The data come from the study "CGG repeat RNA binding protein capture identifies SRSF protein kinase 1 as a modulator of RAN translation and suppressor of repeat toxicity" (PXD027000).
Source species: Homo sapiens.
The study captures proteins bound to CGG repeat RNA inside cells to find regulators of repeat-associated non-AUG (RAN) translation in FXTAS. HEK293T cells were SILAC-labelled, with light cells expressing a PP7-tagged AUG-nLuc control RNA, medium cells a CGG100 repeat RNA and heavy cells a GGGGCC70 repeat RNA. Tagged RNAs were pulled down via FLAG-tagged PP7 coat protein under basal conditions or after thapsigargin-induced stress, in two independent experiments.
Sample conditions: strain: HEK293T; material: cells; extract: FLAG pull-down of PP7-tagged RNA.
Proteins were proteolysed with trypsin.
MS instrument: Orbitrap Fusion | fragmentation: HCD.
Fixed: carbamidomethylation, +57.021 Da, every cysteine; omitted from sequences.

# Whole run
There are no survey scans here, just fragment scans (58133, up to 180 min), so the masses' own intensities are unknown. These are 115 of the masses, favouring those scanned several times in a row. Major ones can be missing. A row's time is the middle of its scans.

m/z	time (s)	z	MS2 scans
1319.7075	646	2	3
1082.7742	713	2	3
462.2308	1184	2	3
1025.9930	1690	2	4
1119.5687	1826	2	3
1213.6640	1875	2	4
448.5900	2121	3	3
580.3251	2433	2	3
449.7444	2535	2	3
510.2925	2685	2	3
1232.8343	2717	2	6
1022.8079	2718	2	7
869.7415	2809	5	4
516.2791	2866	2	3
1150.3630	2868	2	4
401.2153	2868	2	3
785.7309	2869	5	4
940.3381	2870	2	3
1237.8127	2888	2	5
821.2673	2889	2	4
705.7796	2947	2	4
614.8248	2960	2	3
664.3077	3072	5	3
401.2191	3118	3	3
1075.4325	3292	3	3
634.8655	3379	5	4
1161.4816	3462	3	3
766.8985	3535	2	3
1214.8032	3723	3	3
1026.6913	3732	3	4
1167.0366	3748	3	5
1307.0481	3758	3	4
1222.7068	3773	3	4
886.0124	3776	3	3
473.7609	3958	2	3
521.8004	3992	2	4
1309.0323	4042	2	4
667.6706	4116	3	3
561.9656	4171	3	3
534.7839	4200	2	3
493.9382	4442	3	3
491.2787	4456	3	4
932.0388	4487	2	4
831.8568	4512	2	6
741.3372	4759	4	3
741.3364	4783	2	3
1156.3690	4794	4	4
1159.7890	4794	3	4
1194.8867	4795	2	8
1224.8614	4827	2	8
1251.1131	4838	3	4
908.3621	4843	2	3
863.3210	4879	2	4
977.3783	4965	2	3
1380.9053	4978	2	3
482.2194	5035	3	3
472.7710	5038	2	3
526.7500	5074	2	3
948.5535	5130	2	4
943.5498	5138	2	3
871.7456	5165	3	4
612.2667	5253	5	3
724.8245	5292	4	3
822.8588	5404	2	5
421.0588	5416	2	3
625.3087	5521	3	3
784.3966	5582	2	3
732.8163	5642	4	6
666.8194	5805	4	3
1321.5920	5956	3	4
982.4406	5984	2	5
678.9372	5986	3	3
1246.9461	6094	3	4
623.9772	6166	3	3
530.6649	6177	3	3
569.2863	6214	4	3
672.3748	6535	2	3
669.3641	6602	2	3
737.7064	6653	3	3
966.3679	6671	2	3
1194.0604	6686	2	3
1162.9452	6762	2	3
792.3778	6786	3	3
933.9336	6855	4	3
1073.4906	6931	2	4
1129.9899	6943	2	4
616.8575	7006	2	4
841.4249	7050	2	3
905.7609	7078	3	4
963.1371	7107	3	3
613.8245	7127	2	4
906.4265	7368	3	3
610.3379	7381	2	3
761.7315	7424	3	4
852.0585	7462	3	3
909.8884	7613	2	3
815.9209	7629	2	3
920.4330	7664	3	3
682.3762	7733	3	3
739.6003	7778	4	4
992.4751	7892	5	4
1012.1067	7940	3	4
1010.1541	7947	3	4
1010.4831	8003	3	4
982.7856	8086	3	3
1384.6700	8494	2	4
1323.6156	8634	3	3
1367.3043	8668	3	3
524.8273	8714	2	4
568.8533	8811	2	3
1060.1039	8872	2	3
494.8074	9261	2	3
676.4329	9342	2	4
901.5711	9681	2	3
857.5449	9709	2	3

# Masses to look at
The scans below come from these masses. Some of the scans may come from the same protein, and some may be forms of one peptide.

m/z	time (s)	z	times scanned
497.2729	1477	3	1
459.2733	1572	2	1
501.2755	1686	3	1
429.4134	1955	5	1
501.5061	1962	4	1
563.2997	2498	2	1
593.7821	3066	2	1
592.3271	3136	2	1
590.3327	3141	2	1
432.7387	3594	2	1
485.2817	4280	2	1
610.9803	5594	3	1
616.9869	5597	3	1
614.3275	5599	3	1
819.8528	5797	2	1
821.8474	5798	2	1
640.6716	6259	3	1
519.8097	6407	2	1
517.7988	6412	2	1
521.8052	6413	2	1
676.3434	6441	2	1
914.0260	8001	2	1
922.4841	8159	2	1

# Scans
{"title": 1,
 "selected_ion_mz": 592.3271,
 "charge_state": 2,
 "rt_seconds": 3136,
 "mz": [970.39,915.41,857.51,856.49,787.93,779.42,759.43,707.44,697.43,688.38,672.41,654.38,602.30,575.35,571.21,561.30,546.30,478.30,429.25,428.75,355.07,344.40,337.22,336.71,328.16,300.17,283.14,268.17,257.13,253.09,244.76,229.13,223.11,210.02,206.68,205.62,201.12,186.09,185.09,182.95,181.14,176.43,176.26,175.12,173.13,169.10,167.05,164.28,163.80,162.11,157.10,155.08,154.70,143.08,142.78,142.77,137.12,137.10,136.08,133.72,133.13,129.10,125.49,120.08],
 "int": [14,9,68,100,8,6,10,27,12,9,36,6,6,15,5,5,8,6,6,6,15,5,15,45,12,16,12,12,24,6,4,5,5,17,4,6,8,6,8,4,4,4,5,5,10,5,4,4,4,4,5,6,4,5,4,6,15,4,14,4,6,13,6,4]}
Explained peaks: b2 = 143.08, AGG internal = 186.09, b4 = 257.13, GGAP internal = 283.14, a5 = 300.17, b5 = 328.16, y6++ = 336.71, y8++ = 428.75, y8++ M+1 = 429.25, y4 = 478.30, y5 = 575.35, y6 = 672.41, y7 = 759.43, y8 = 856.49
Match: AAGGAPSPPPPVR[+10.0083] (0.99)

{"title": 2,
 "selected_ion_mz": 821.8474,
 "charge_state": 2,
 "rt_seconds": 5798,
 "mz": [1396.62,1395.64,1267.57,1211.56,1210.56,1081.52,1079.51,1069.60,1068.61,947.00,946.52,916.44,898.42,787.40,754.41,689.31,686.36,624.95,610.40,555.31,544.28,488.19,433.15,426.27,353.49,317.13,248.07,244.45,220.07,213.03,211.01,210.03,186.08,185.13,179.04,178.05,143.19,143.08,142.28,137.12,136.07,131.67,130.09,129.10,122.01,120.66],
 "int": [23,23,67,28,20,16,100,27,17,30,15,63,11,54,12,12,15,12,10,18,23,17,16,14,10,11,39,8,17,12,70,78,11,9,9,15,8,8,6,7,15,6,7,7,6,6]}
Explained peaks: immonium Y = 136.07, y1 = 185.13, a2 = 220.07, b2 = 248.07, QGM internal = 317.13, y3 = 426.27, b4 = 433.15, y4 = 555.31, y5 = 686.36, y11-H2O++ = 689.31, y6 = 787.40, y7-H2O = 898.42, y7 = 916.44, y8 = 1079.51, y9 = 1210.56, y10 = 1267.57, y11 = 1395.64
Match: SCQGMYETMEQLR[+10.0083] (0.99)

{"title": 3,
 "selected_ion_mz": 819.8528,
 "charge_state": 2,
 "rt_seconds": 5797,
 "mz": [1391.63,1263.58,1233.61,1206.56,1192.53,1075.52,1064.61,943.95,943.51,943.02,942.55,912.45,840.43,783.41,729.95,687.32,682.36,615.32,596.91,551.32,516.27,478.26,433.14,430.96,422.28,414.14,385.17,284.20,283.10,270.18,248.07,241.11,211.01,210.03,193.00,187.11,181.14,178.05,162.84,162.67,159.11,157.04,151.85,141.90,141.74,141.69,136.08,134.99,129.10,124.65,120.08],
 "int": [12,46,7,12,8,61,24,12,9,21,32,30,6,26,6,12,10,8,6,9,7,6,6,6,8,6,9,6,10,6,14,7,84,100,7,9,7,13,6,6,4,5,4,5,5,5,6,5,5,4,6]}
Compared with scan 2, this peptide measures about 3.99 Da lighter. The peaks in common include scan 2's b2. Shifted by that mass: scan 2's y1 to 181.14, y3 to 422.28, y4 to 551.32, y5 to 682.36, y6 to 783.41.
Explained peaks: immonium Y = 136.08, y1 = 181.14, b2 = 248.07, y3 = 422.28, y4 = 551.32, y5 = 682.36, y11-H2O++ = 687.32, y6 = 783.41, y7 = 912.45, y8 = 1075.52, y9 = 1206.56, y10 = 1263.58, y11 = 1391.63
Match: SCQGMYETMEQLR[+6.0201] (0.99)

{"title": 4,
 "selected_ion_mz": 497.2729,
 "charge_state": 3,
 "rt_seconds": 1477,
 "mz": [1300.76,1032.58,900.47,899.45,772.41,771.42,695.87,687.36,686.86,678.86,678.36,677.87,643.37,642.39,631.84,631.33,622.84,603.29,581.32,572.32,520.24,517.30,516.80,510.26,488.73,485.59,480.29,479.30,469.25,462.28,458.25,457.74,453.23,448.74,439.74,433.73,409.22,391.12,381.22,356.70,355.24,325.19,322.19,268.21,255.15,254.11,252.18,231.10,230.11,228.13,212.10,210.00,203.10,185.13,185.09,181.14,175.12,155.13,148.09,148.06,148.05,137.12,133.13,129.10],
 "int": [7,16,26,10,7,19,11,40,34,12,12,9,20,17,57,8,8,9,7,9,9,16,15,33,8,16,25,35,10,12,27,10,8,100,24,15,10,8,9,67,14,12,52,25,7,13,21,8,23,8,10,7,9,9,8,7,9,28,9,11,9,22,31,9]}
Explained peaks: y1 = 181.14, b2 = 228.13, y2 = 252.18, y3 = 381.22, y4 = 510.26, y8++ = 516.80, y8++ M+1 = 517.30, y9-H2O++ = 572.32, y9++ = 581.32, y10-H2O++ = 622.84, y10++ = 631.84, y5 = 642.39, y11-H2O++ = 686.86, y11-NH3++ = 687.36, y11++ = 695.87, y6 = 771.42, y7 = 900.47, y8 = 1032.58
Match: VQTEK[+4.0251]EEK[+4.0251]EEAR[+6.0201] (0.99)

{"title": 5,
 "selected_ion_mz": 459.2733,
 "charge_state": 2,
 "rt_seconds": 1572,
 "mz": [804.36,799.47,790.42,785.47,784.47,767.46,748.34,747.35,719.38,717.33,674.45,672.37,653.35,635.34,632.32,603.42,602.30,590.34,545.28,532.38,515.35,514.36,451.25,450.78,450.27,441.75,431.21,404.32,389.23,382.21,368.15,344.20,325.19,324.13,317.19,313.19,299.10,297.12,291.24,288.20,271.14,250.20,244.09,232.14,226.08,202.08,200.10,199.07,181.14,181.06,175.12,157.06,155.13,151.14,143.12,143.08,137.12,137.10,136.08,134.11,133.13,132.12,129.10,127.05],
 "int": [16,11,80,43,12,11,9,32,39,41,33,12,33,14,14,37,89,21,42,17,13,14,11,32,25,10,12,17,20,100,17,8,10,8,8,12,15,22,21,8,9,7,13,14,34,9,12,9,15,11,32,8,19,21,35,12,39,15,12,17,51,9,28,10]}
Explained peaks: y1-H2O = 137.12, y1 = 155.13, b2-H2O = 226.08, b2 = 244.09, AAQ internal = 271.14, y2 = 291.24, b3-H2O = 297.12, AQL internal = 313.19, b4-H2O = 368.15, b7++ = 382.21, y3 = 404.32, y4-NH3 = 515.35, y4 = 532.38, y5 = 603.42, y6 = 674.45
Match: ENAAQLK[+8.0142]K[+8.0142] (0.99)

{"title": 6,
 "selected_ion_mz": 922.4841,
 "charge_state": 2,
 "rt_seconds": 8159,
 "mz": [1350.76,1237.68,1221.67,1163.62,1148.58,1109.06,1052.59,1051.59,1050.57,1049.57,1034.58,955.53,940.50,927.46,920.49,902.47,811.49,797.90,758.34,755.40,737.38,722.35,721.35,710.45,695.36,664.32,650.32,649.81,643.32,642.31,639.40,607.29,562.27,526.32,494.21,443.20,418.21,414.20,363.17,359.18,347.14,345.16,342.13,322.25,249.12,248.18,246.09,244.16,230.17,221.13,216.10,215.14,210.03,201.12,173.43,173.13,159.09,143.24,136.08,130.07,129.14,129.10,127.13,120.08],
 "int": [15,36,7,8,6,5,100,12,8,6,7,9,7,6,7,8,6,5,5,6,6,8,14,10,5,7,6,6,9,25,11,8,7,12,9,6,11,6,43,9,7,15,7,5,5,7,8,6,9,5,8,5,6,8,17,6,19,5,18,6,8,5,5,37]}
Explained peaks: immonium F = 120.08, TN internal = 216.10, a2 = 221.13, NM internal = 246.09, b2 = 249.12, b3-H2O = 345.16, TNM internal = 347.14, NML internal = 359.18, b3 = 363.17, b4 = 494.21, y4 = 526.32, b5 = 607.29, y5 = 639.40, b6 = 664.32, y6 = 710.45, y7 = 811.49, y9 = 955.53, y10-H2O = 1034.58, y10 = 1052.59, y11-NH3 = 1163.62, y12 = 1237.68, y13 = 1350.76
Match: FTNMLGQPGSTALDLFK[+4.0251] (0.99)

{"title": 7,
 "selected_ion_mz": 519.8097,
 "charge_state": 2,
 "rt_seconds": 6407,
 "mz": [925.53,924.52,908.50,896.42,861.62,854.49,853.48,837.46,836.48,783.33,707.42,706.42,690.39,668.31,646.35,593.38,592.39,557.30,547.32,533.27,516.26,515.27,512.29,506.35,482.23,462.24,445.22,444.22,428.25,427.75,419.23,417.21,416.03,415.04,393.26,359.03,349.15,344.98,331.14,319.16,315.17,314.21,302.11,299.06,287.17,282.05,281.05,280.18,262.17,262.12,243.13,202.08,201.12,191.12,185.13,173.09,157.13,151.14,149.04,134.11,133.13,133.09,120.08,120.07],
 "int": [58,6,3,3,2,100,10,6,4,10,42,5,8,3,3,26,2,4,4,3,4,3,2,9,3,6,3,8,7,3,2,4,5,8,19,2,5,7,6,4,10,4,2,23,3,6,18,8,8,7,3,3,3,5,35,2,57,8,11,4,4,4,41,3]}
Explained peaks: immonium F = 120.08, y1-H2O = 133.13, y1-NH3 = 134.11, y1 = 151.14, a2 = 157.13, b2 = 185.13, SL internal = 201.12, NS internal = 202.08, LE internal = 243.13, FN internal = 262.12, y2-H2O = 262.17, y2 = 280.18, SLL internal = 314.21, NSL internal = 315.17, FNS-H2O internal = 331.14, FNS internal = 349.15, y3 = 393.26, y7-NH3++ = 419.23, y7++ = 427.75, NSLL internal = 428.25, FNSL internal = 462.24, y4 = 506.35, b5-H2O = 515.27, b5 = 533.27, y5 = 593.38, b6 = 646.35, y6-NH3 = 690.39, y6 = 707.42, y7-H2O = 836.48, y7-NH3 = 837.46, y7 = 854.49, y8-NH3 = 908.50, y8 = 925.53
Match: LAFNSLLEK[+4.0251] (0.99)

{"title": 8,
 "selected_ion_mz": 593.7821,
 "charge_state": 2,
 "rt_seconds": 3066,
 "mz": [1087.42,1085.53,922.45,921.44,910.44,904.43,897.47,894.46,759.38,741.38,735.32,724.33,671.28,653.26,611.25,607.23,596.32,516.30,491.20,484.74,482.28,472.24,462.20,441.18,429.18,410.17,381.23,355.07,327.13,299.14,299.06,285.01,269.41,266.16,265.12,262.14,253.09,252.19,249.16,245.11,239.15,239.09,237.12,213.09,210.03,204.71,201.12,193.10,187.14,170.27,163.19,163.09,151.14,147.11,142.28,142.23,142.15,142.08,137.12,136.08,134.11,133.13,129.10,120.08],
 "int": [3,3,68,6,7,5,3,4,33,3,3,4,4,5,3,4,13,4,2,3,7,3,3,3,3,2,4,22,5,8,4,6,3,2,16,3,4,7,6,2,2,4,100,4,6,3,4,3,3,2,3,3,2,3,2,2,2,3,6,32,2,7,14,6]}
Explained peaks: y1-H2O = 133.13, y1-NH3 = 134.11, immonium Y = 136.08, y1 = 151.14, a2 = 237.12, y2 = 252.19, b2 = 265.12, YY-CO internal = 299.14, YY internal = 327.13, y3 = 381.23, b3-H2O = 410.17, YYN internal = 441.18, y4 = 482.28, y5 = 596.32, y6-H2O = 741.38, y6 = 759.38, y7-H2O = 904.43, y7 = 922.45
Match: TYYYNTETK[+4.0251] (0.99)

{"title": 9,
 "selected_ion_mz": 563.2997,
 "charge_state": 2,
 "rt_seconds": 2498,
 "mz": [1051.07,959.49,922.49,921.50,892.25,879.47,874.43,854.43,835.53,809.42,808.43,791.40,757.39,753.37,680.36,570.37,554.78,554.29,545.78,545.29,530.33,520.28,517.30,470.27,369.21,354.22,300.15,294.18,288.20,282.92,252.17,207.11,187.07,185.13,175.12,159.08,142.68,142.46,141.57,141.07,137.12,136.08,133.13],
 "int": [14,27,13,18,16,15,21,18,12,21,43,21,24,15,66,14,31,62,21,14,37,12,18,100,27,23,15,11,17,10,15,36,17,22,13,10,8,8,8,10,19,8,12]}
Explained peaks: immonium Y = 136.08, a2 = 159.08, y1 = 185.13, b2 = 187.07, b3 = 300.15, y3 = 369.21, y7++ = 470.27, parent-H2O++ = 554.29, parent-NH3++ = 554.78, b6 = 757.39, y6-H2O = 808.43, y6-NH3 = 809.42, b7 = 854.43, y7-H2O = 921.50, y7-NH3 = 922.49
Match: GELQYR[+10.0083]PSR[+10.0083] (0.98)

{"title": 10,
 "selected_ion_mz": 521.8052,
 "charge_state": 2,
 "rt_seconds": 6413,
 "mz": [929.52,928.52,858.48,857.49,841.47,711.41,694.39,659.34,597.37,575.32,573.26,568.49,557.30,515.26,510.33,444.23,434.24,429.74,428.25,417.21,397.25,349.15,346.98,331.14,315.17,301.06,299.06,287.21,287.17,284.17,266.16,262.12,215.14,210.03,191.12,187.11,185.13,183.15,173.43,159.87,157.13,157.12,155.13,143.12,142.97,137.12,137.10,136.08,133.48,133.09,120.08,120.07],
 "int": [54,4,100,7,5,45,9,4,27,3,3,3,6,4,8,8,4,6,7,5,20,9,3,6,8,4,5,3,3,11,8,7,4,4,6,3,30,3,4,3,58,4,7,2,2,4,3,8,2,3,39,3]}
Against scan 7, this peptide measures about 3.99 Da heavier. The peaks in common include that scan's b2. Moved by the same mass: scan 7's y1 to 155.13, y2 to 284.17, y3 to 397.25, y4 to 510.33, y5 to 597.37.
Explained peaks: immonium F = 120.08, y1-H2O = 137.12, y1 = 155.13, a2 = 157.13, b2 = 185.13, FN internal = 262.12, y2-H2O = 266.16, y2 = 284.17, NSL internal = 315.17, FNS-H2O internal = 331.14, FNS internal = 349.15, y3 = 397.25, NSLL internal = 428.25, y7++ = 429.74, y4 = 510.33, b5-H2O = 515.26, y5 = 597.37, y6-NH3 = 694.39, y6 = 711.41, y7-NH3 = 841.47, y7 = 858.48, y8 = 929.52
Match: LAFNSLLEK[+8.0142] (0.99)

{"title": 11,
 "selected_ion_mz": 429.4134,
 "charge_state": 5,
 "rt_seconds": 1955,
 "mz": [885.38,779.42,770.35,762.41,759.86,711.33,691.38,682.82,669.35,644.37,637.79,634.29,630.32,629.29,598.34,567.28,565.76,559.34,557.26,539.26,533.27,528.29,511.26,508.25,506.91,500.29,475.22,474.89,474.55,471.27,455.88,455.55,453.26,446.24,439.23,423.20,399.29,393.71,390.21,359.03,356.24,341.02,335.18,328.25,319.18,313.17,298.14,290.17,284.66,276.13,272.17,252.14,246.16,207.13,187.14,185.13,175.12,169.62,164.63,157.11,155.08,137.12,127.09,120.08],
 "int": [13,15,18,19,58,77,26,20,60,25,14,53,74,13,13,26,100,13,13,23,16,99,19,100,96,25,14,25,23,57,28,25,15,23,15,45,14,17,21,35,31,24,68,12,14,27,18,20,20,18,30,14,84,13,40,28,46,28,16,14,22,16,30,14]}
Explained peaks: GP-CO internal = 127.09, GP internal = 155.08, y1-H2O = 157.11, b3-H2O++ = 169.62, y1 = 175.12, y2 = 246.16, b6++ = 313.17, a3 = 328.25, b3 = 356.24, b8++ = 390.21, y7++ = 393.71, y12+++ = 423.20, y4 = 446.24, b4-H2O = 453.26, y13+++ = 455.55, y13+++ M+1 = 455.88, b4 = 471.27, y14+++ = 474.55, y14+++ M+1 = 474.89, a5 = 500.29, y15+++ = 506.91, y10++ = 508.25, b5-NH3 = 511.26, b5 = 528.29, y5 = 533.27, y16+++ = 539.26, y11++ = 565.76, y6 = 630.32, y12++ = 634.29, y13++ = 682.82, y14++ = 711.33, y15++ = 759.86, b8 = 779.42
Match: RKADGPPGPHDGGDRPSAEAR (0.99)

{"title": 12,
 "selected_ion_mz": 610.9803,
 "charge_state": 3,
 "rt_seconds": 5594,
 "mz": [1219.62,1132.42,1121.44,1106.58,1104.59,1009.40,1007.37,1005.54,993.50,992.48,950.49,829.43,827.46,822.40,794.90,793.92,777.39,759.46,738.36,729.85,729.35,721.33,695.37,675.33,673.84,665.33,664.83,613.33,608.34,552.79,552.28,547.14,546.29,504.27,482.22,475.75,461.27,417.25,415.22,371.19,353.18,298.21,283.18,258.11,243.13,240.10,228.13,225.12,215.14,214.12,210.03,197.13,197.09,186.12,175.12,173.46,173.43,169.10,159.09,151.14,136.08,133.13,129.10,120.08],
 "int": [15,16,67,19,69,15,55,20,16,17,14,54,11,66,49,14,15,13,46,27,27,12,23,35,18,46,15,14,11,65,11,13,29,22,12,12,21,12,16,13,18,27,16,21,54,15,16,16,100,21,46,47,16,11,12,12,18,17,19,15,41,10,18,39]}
Explained peaks: immonium F = 120.08, y1 = 175.12, GK internal = 186.12, a2 = 215.14, b2-H2O = 225.12, EQ-H2O internal = 240.10, b2 = 243.13, EQ internal = 258.11, PGK internal = 283.18, LEQ-H2O internal = 353.18, LEQ internal = 371.19, y3 = 417.25, y7++ = 475.75, y8++ = 504.27, y4 = 546.29, y9++ = 552.79, b5 = 613.33, y11-H2O++ = 664.83, y11-NH3++ = 665.33, y11++ = 673.84, y5 = 675.33, y12-H2O++ = 729.35, y12-NH3++ = 729.85, y12++ = 738.36, y13++ = 794.90, y6 = 822.40, y7 = 950.49, y9 = 1104.59
Match: ELLEQNPGKFEELER (0.99)

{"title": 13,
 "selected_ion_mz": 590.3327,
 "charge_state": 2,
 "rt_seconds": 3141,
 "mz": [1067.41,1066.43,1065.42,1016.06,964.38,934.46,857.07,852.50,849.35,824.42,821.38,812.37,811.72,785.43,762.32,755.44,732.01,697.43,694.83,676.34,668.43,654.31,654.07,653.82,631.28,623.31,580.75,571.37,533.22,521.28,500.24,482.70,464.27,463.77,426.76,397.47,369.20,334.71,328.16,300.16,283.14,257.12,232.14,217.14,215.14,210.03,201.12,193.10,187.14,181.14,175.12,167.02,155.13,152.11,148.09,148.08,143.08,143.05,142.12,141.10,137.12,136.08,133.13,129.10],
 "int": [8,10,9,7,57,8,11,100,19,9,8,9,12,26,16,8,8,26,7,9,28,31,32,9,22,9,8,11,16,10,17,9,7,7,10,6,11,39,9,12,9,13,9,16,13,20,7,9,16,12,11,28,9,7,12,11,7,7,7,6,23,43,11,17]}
Relative to scan 1, this peptide measures about 3.99 Da lighter. Shared peaks include scan 1's b2, b4 and b5. Shifted by that mass, divided by the ion's charge: that scan's y5 to 571.37, y6 to 668.43, y6++ to 334.71, y7 to 755.44, y8 to 852.50.
Explained peaks: b2 = 143.08, y1 = 181.14, b4 = 257.12, GGAP internal = 283.14, a5 = 300.16, b5 = 328.16, y6++ = 334.71, y8++ = 426.76, y5 = 571.37, y6 = 668.43, y7 = 755.44, y8 = 852.50
Match: AAGGAPSPPPPVR[+6.0201] (0.99)

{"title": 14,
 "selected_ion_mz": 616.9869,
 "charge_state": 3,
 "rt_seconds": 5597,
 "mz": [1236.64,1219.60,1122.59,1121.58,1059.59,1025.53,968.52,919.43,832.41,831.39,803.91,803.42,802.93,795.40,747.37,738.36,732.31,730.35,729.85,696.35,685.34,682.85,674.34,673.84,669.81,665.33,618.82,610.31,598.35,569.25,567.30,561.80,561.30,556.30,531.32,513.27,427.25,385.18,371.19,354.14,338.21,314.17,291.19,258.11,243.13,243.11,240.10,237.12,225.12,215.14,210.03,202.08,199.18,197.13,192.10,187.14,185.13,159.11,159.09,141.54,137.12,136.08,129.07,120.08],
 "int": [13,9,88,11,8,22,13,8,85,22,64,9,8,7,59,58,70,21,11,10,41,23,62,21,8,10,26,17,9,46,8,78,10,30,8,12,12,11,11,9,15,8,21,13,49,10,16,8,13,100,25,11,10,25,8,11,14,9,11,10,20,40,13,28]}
Against scan 12, this peptide measures about 18.02 Da heavier. Recurring here: scan 12's b2. Moved by the same mass, divided by the ion's charge: scan 12's y7 to 968.52, y8++ to 513.27, y9 to 1122.59, y9++ to 561.80, y11++ to 682.85.
Explained peaks: immonium F = 120.08, y1 = 185.13, a2 = 215.14, b2-H2O = 225.12, EQ-H2O internal = 240.10, QN internal = 243.11, b2 = 243.13, EQ internal = 258.11, PGK[+8.0142] internal = 291.19, y2 = 314.17, b3-H2O = 338.21, LEQ internal = 371.19, y3 = 427.25, y8++ = 513.27, y4 = 556.30, y9++ = 561.80, y10-NH3++ = 610.31, y10++ = 618.82, y11-H2O++ = 673.84, y11-NH3++ = 674.34, y11++ = 682.85, y5 = 685.34, y12-H2O++ = 738.36, y12++ = 747.37, y13-NH3++ = 795.40, y13++ = 803.91, y6 = 832.41, y7 = 968.52, y8 = 1025.53, y9 = 1122.59, y10-NH3 = 1219.60, y10 = 1236.64
Match: ELLEQNPGK[+8.0142]FEELER[+10.0083] (0.99)

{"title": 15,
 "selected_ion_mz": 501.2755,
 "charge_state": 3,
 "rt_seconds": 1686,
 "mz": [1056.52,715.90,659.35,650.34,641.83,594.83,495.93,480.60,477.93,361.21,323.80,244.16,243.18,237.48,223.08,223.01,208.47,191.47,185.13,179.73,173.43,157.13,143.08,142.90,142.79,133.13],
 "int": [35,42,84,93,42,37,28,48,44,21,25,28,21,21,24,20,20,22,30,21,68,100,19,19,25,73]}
Explained peaks: y1-H2O = 133.13, a2 = 157.13, b2 = 185.13, y9++ = 594.83, y10++ = 659.35, y11++ = 715.90, y8 = 1056.52
Match: ALEK[+4.0251]EEEEEK[+4.0251]QK[+4.0251] (0.75)

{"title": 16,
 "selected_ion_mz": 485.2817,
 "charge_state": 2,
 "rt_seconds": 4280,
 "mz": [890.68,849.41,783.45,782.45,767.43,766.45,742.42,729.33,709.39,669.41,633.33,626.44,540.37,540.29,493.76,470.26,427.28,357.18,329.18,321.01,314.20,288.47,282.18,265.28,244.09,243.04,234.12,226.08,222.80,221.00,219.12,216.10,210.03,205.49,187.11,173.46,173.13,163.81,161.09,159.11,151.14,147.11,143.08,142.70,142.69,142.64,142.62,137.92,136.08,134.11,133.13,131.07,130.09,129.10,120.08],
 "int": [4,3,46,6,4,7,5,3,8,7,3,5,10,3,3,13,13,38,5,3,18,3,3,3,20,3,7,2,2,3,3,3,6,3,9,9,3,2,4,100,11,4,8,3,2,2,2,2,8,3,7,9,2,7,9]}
Explained peaks: y1-H2O = 133.13, y1-NH3 = 134.11, immonium Y = 136.08, y1 = 151.14, a2 = 159.11, b2 = 187.11, NE-CO internal = 216.10, NE-H2O internal = 226.08, NE internal = 244.09, y2 = 314.20, NEL internal = 357.18, y3 = 427.28, NELI internal = 470.26, y4 = 540.37, y5 = 669.41, y6 = 783.45
Match: SVNELIYK[+4.0251] (0.99)

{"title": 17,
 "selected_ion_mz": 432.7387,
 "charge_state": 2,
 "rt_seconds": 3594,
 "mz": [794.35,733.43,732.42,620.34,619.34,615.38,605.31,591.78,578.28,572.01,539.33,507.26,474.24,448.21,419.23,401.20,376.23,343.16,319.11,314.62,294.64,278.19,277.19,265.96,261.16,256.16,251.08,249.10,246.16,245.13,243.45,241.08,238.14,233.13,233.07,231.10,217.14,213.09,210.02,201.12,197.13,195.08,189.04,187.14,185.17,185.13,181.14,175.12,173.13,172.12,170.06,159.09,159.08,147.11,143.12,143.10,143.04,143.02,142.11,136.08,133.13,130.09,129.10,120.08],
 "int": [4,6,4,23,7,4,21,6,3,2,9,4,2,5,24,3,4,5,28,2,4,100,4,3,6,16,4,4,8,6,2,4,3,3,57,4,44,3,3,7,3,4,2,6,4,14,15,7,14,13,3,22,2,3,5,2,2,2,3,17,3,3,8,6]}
Explained peaks: y1 = 181.14, a2 = 217.14, b2 = 245.13, y2-NH3 = 261.16, y2 = 278.19, IND internal = 343.16, y4 = 507.26, y5 = 620.34, y6 = 733.43
Match: MIINDPR[+6.0201] (0.99)

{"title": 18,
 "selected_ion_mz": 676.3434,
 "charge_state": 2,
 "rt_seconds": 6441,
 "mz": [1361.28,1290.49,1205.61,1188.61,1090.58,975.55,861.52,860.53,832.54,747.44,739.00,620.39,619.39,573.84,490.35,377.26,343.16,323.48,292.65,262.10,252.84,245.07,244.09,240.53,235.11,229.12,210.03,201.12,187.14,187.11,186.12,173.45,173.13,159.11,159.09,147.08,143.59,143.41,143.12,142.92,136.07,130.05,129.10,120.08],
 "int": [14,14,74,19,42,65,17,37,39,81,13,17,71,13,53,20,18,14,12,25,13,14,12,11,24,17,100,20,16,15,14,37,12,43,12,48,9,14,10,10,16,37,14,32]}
Explained peaks: y1-NH3 = 130.05, y1 = 147.08, LD-CO internal = 201.12, LD internal = 229.12, y2-H2O = 244.09, y2-NH3 = 245.07, y2 = 262.10, b3 = 377.26, b4 = 490.35, b5 = 619.39, b6 = 747.44, a7 = 832.54, b7 = 860.53, b8 = 975.55, b9 = 1090.58, b10 = 1205.61
Match: R[+6.0201]TLLEQLDDDQ (0.99)

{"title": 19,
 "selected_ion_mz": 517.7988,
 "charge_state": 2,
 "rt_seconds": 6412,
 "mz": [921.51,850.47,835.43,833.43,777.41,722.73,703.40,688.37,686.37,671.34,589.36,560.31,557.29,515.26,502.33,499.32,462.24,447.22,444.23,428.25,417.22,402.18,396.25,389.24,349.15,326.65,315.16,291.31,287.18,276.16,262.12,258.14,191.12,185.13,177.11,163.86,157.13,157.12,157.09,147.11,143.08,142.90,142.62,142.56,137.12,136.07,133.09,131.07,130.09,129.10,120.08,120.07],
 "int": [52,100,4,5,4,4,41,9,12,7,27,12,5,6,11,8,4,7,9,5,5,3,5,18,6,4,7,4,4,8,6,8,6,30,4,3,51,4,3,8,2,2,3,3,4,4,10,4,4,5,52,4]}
Compared with scan 7, the neutral mass is about 4.02 Da lighter. Recurring here: scan 7's b2. Shifted by that mass: that scan's y1 to 147.11, y2 to 276.16, y3 to 389.24, y4 to 502.33, y5 to 589.36.
Explained peaks: immonium F = 120.08, y1-H2O = 129.10, y1-NH3 = 130.09, y1 = 147.11, a2 = 157.13, b2 = 185.13, y2-H2O = 258.14, FN internal = 262.12, y2 = 276.16, NSL internal = 315.16, FNS internal = 349.15, y3 = 389.24, y7-NH3++ = 417.22, NSLL internal = 428.25, FNSL internal = 462.24, y4 = 502.33, b5-H2O = 515.26, y5 = 589.36, y6-NH3 = 686.37, y6 = 703.40, y7 = 850.47, y8 = 921.51
Match: LAFNSLLEK (0.99)

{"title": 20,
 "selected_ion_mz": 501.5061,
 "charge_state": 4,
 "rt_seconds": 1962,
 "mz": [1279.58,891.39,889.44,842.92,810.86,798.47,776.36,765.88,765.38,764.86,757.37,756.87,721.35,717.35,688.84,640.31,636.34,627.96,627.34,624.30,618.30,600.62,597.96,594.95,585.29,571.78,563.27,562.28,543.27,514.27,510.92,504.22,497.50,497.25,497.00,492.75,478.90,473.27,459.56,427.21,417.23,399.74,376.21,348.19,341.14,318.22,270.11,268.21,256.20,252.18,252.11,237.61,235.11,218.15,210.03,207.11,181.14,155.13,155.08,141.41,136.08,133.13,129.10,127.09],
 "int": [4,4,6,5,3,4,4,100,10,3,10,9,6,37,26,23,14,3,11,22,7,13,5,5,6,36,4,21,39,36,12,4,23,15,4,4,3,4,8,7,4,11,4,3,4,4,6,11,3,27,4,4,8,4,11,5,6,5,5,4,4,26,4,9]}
Explained peaks: GP-CO internal = 127.09, GP internal = 155.08, y1 = 181.14, y2 = 252.18, DGP internal = 270.11, ADGP internal = 341.14, b4 = 376.21, y7++ = 399.74, y12+++ = 427.21, y13+++ = 459.56, b5 = 473.27, parent-H2O++++ = 497.00, parent-NH3++++ = 497.25, parent-NH3++++ M+1 = 497.50, PGPHD internal = 504.22, y15+++ = 510.92, y10++ = 514.27, y16+++ = 543.27, y17+++ = 562.28, y11-NH3++ = 563.27, y11++ = 571.78, y18+++ = 600.62, y19+++ = 624.30, b7 = 627.34, y6 = 636.34, y12++ = 640.31, y13++ = 688.84, y14++ = 717.35, y15-H2O++ = 756.87, y15-NH3++ = 757.37, y15++ = 765.88, y7 = 798.47, y17++ = 842.92
Match: K[+4.0251]ADGPPGPHDGGDR[+6.0201]PSAEAR[+6.0201] (0.99)

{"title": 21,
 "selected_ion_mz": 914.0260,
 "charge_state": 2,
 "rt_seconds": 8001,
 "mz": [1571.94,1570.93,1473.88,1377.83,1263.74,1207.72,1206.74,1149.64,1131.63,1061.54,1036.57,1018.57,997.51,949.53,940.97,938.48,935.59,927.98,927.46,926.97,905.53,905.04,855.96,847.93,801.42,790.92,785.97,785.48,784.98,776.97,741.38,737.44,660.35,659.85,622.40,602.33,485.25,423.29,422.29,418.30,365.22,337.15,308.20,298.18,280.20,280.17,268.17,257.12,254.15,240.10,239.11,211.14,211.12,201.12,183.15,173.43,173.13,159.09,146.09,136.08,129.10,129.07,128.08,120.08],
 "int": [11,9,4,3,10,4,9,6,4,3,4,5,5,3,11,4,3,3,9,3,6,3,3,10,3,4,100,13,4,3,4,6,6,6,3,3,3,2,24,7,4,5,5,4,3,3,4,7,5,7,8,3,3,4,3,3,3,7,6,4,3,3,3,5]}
Explained peaks: SL-CO internal = 173.13, PL-CO internal = 183.15, SL internal = 201.12, PL internal = 211.14, b2-H2O = 239.11, b2-NH3 = 240.10, b2 = 257.12, PLG internal = 268.17, SLP-H2O internal = 280.17, SLP internal = 298.18, PPL internal = 308.20, b3-NH3 = 337.15, PPLG internal = 365.22, y4 = 422.29, y6 = 622.40, y15++ = 737.44, y16-H2O++ = 776.97, y16++ = 785.97, parent-H2O++ = 905.04, y9 = 935.59, y12 = 1206.74, y13 = 1263.74, y15 = 1473.88, y16 = 1570.93, y16 M+1 = 1571.94
Match: QQPPLGPSSSLLSLPGLK[+8.0142] (0.90)

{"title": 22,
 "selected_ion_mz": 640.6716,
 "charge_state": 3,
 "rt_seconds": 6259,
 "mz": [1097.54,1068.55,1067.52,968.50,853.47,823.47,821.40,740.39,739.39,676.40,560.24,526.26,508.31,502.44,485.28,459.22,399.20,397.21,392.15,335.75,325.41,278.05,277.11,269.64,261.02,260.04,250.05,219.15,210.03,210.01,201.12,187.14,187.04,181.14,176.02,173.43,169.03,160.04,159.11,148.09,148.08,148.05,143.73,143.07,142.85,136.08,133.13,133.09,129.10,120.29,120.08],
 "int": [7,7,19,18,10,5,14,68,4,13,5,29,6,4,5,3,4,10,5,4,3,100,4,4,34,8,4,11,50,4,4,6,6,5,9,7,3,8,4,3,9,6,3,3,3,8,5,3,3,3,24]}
Explained peaks: immonium F = 120.08, y1 = 181.14, a2 = 219.15, FED internal = 392.15, y3 = 397.21, b4 = 508.31, y4 = 526.26, PAFED internal = 560.24, b6 = 676.40, y6 = 740.39, b7 = 823.47, y7 = 853.47, y8 = 968.50, b9 = 1067.52, y9 = 1097.54
Match: FVK[+4.0251]EPAFEDITLESER[+6.0201] (0.99)

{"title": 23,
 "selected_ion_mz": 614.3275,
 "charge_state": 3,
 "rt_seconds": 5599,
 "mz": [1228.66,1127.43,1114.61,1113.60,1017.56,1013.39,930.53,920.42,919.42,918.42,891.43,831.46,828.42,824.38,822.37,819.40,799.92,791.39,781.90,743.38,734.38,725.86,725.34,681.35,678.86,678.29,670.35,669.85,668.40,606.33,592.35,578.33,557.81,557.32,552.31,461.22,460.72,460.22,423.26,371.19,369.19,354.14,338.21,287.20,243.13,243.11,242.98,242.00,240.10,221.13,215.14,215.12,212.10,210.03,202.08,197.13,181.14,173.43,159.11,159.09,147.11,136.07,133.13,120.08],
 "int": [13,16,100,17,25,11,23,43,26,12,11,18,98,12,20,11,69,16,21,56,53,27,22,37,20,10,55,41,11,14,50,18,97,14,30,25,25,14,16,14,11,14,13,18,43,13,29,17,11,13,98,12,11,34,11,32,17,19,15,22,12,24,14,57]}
Relative to scan 12, this peptide measures about 10.04 Da heavier. Shared peaks include scan 12's b2. Shifted by that mass, divided by the ion's charge: scan 12's y9 to 1114.61, y9++ to 557.81, y11++ to 678.86, y12++ to 743.38, y13++ to 799.92.
Explained peaks: immonium F = 120.08, y1 = 181.14, NP internal = 212.10, QN-CO internal = 215.12, a2 = 215.14, QN internal = 243.11, b2 = 243.13, PGK[+4.0251] internal = 287.20, b3-H2O = 338.21, LEQ internal = 371.19, y3 = 423.26, y4 = 552.31, y9++ = 557.81, y11-H2O++ = 669.85, y11-NH3++ = 670.35, y11++ = 678.86, y5 = 681.35, y12-H2O++ = 734.38, y12++ = 743.38, y13++ = 799.92, y6 = 828.42, y8 = 1017.56, y9 = 1114.61, y10 = 1228.66
Match: ELLEQNPGK[+4.0251]FEELER[+6.0201] (0.99)

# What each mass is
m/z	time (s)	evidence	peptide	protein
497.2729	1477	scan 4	VQTEK[+4.0251]EEK[+4.0251]EEAR[+6.0201]	PRPF40A
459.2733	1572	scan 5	ENAAQLK[+8.0142]K[+8.0142]	TBC1D10B
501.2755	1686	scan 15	ALEK[+4.0251]EEEEEK[+4.0251]QK[+4.0251] (uncertain)	PRPF40A, if the peptide is right
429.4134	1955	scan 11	RKADGPPGPHDGGDRPSAEAR	TBC1D10B
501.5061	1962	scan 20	K[+4.0251]ADGPPGPHDGGDR[+6.0201]PSAEAR[+6.0201]	TBC1D10B
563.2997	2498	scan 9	GELQYR[+10.0083]PSR[+10.0083]	TBC1D10B
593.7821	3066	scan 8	TYYYNTETK[+4.0251]	PRPF40A
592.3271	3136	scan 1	AAGGAPSPPPPVR[+10.0083]	TBC1D10B
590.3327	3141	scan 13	AAGGAPSPPPPVR[+6.0201]	TBC1D10B
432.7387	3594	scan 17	MIINDPR[+6.0201]	PRPF40A
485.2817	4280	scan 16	SVNELIYK[+4.0251]	RPL7
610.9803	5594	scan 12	ELLEQNPGKFEELER	TBC1D10B
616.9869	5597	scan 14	ELLEQNPGK[+8.0142]FEELER[+10.0083]	TBC1D10B
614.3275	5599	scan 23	ELLEQNPGK[+4.0251]FEELER[+6.0201]	TBC1D10B
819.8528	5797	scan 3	SCQGMYETMEQLR[+6.0201]	TBC1D10B
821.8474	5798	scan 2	SCQGMYETMEQLR[+10.0083]	TBC1D10B
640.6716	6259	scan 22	FVK[+4.0251]EPAFEDITLESER[+6.0201]	PRPF40A
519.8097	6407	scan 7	LAFNSLLEK[+4.0251]	PRPF40A
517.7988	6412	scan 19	LAFNSLLEK	PRPF40A
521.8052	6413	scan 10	LAFNSLLEK[+8.0142]	PRPF40A
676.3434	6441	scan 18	R[+6.0201]TLLEQLDDDQ	PRPF40A
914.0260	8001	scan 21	QQPPLGPSSSLLSLPGLK[+8.0142]	TBC1D10B
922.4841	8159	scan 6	FTNMLGQPGSTALDLFK[+4.0251]	PRPF40A

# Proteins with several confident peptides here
- Scans 1, 2, 3, 5, 9, 11, 12, 13, 14, 20, 21 and 23: 8 peptides of TBC1 domain family member 10B (TBC1D10B, Q4KMP7). These scans cover residues 378-392, 572-584, 613-620, 626-634, 649-666, 672-684 and 783-803 of its 808 residues.
- Scans 4, 6, 7, 8, 10, 17, 18, 19 and 22: 7 peptides of Pre-mRNA-processing factor 40 homolog A (PRPF40A, O75400). These scans cover residues 156-164, 421-427, 446-457, 646-662, 719-727, 774-789 and 947-957 of its 957 residues. Scan 15 may belong here too.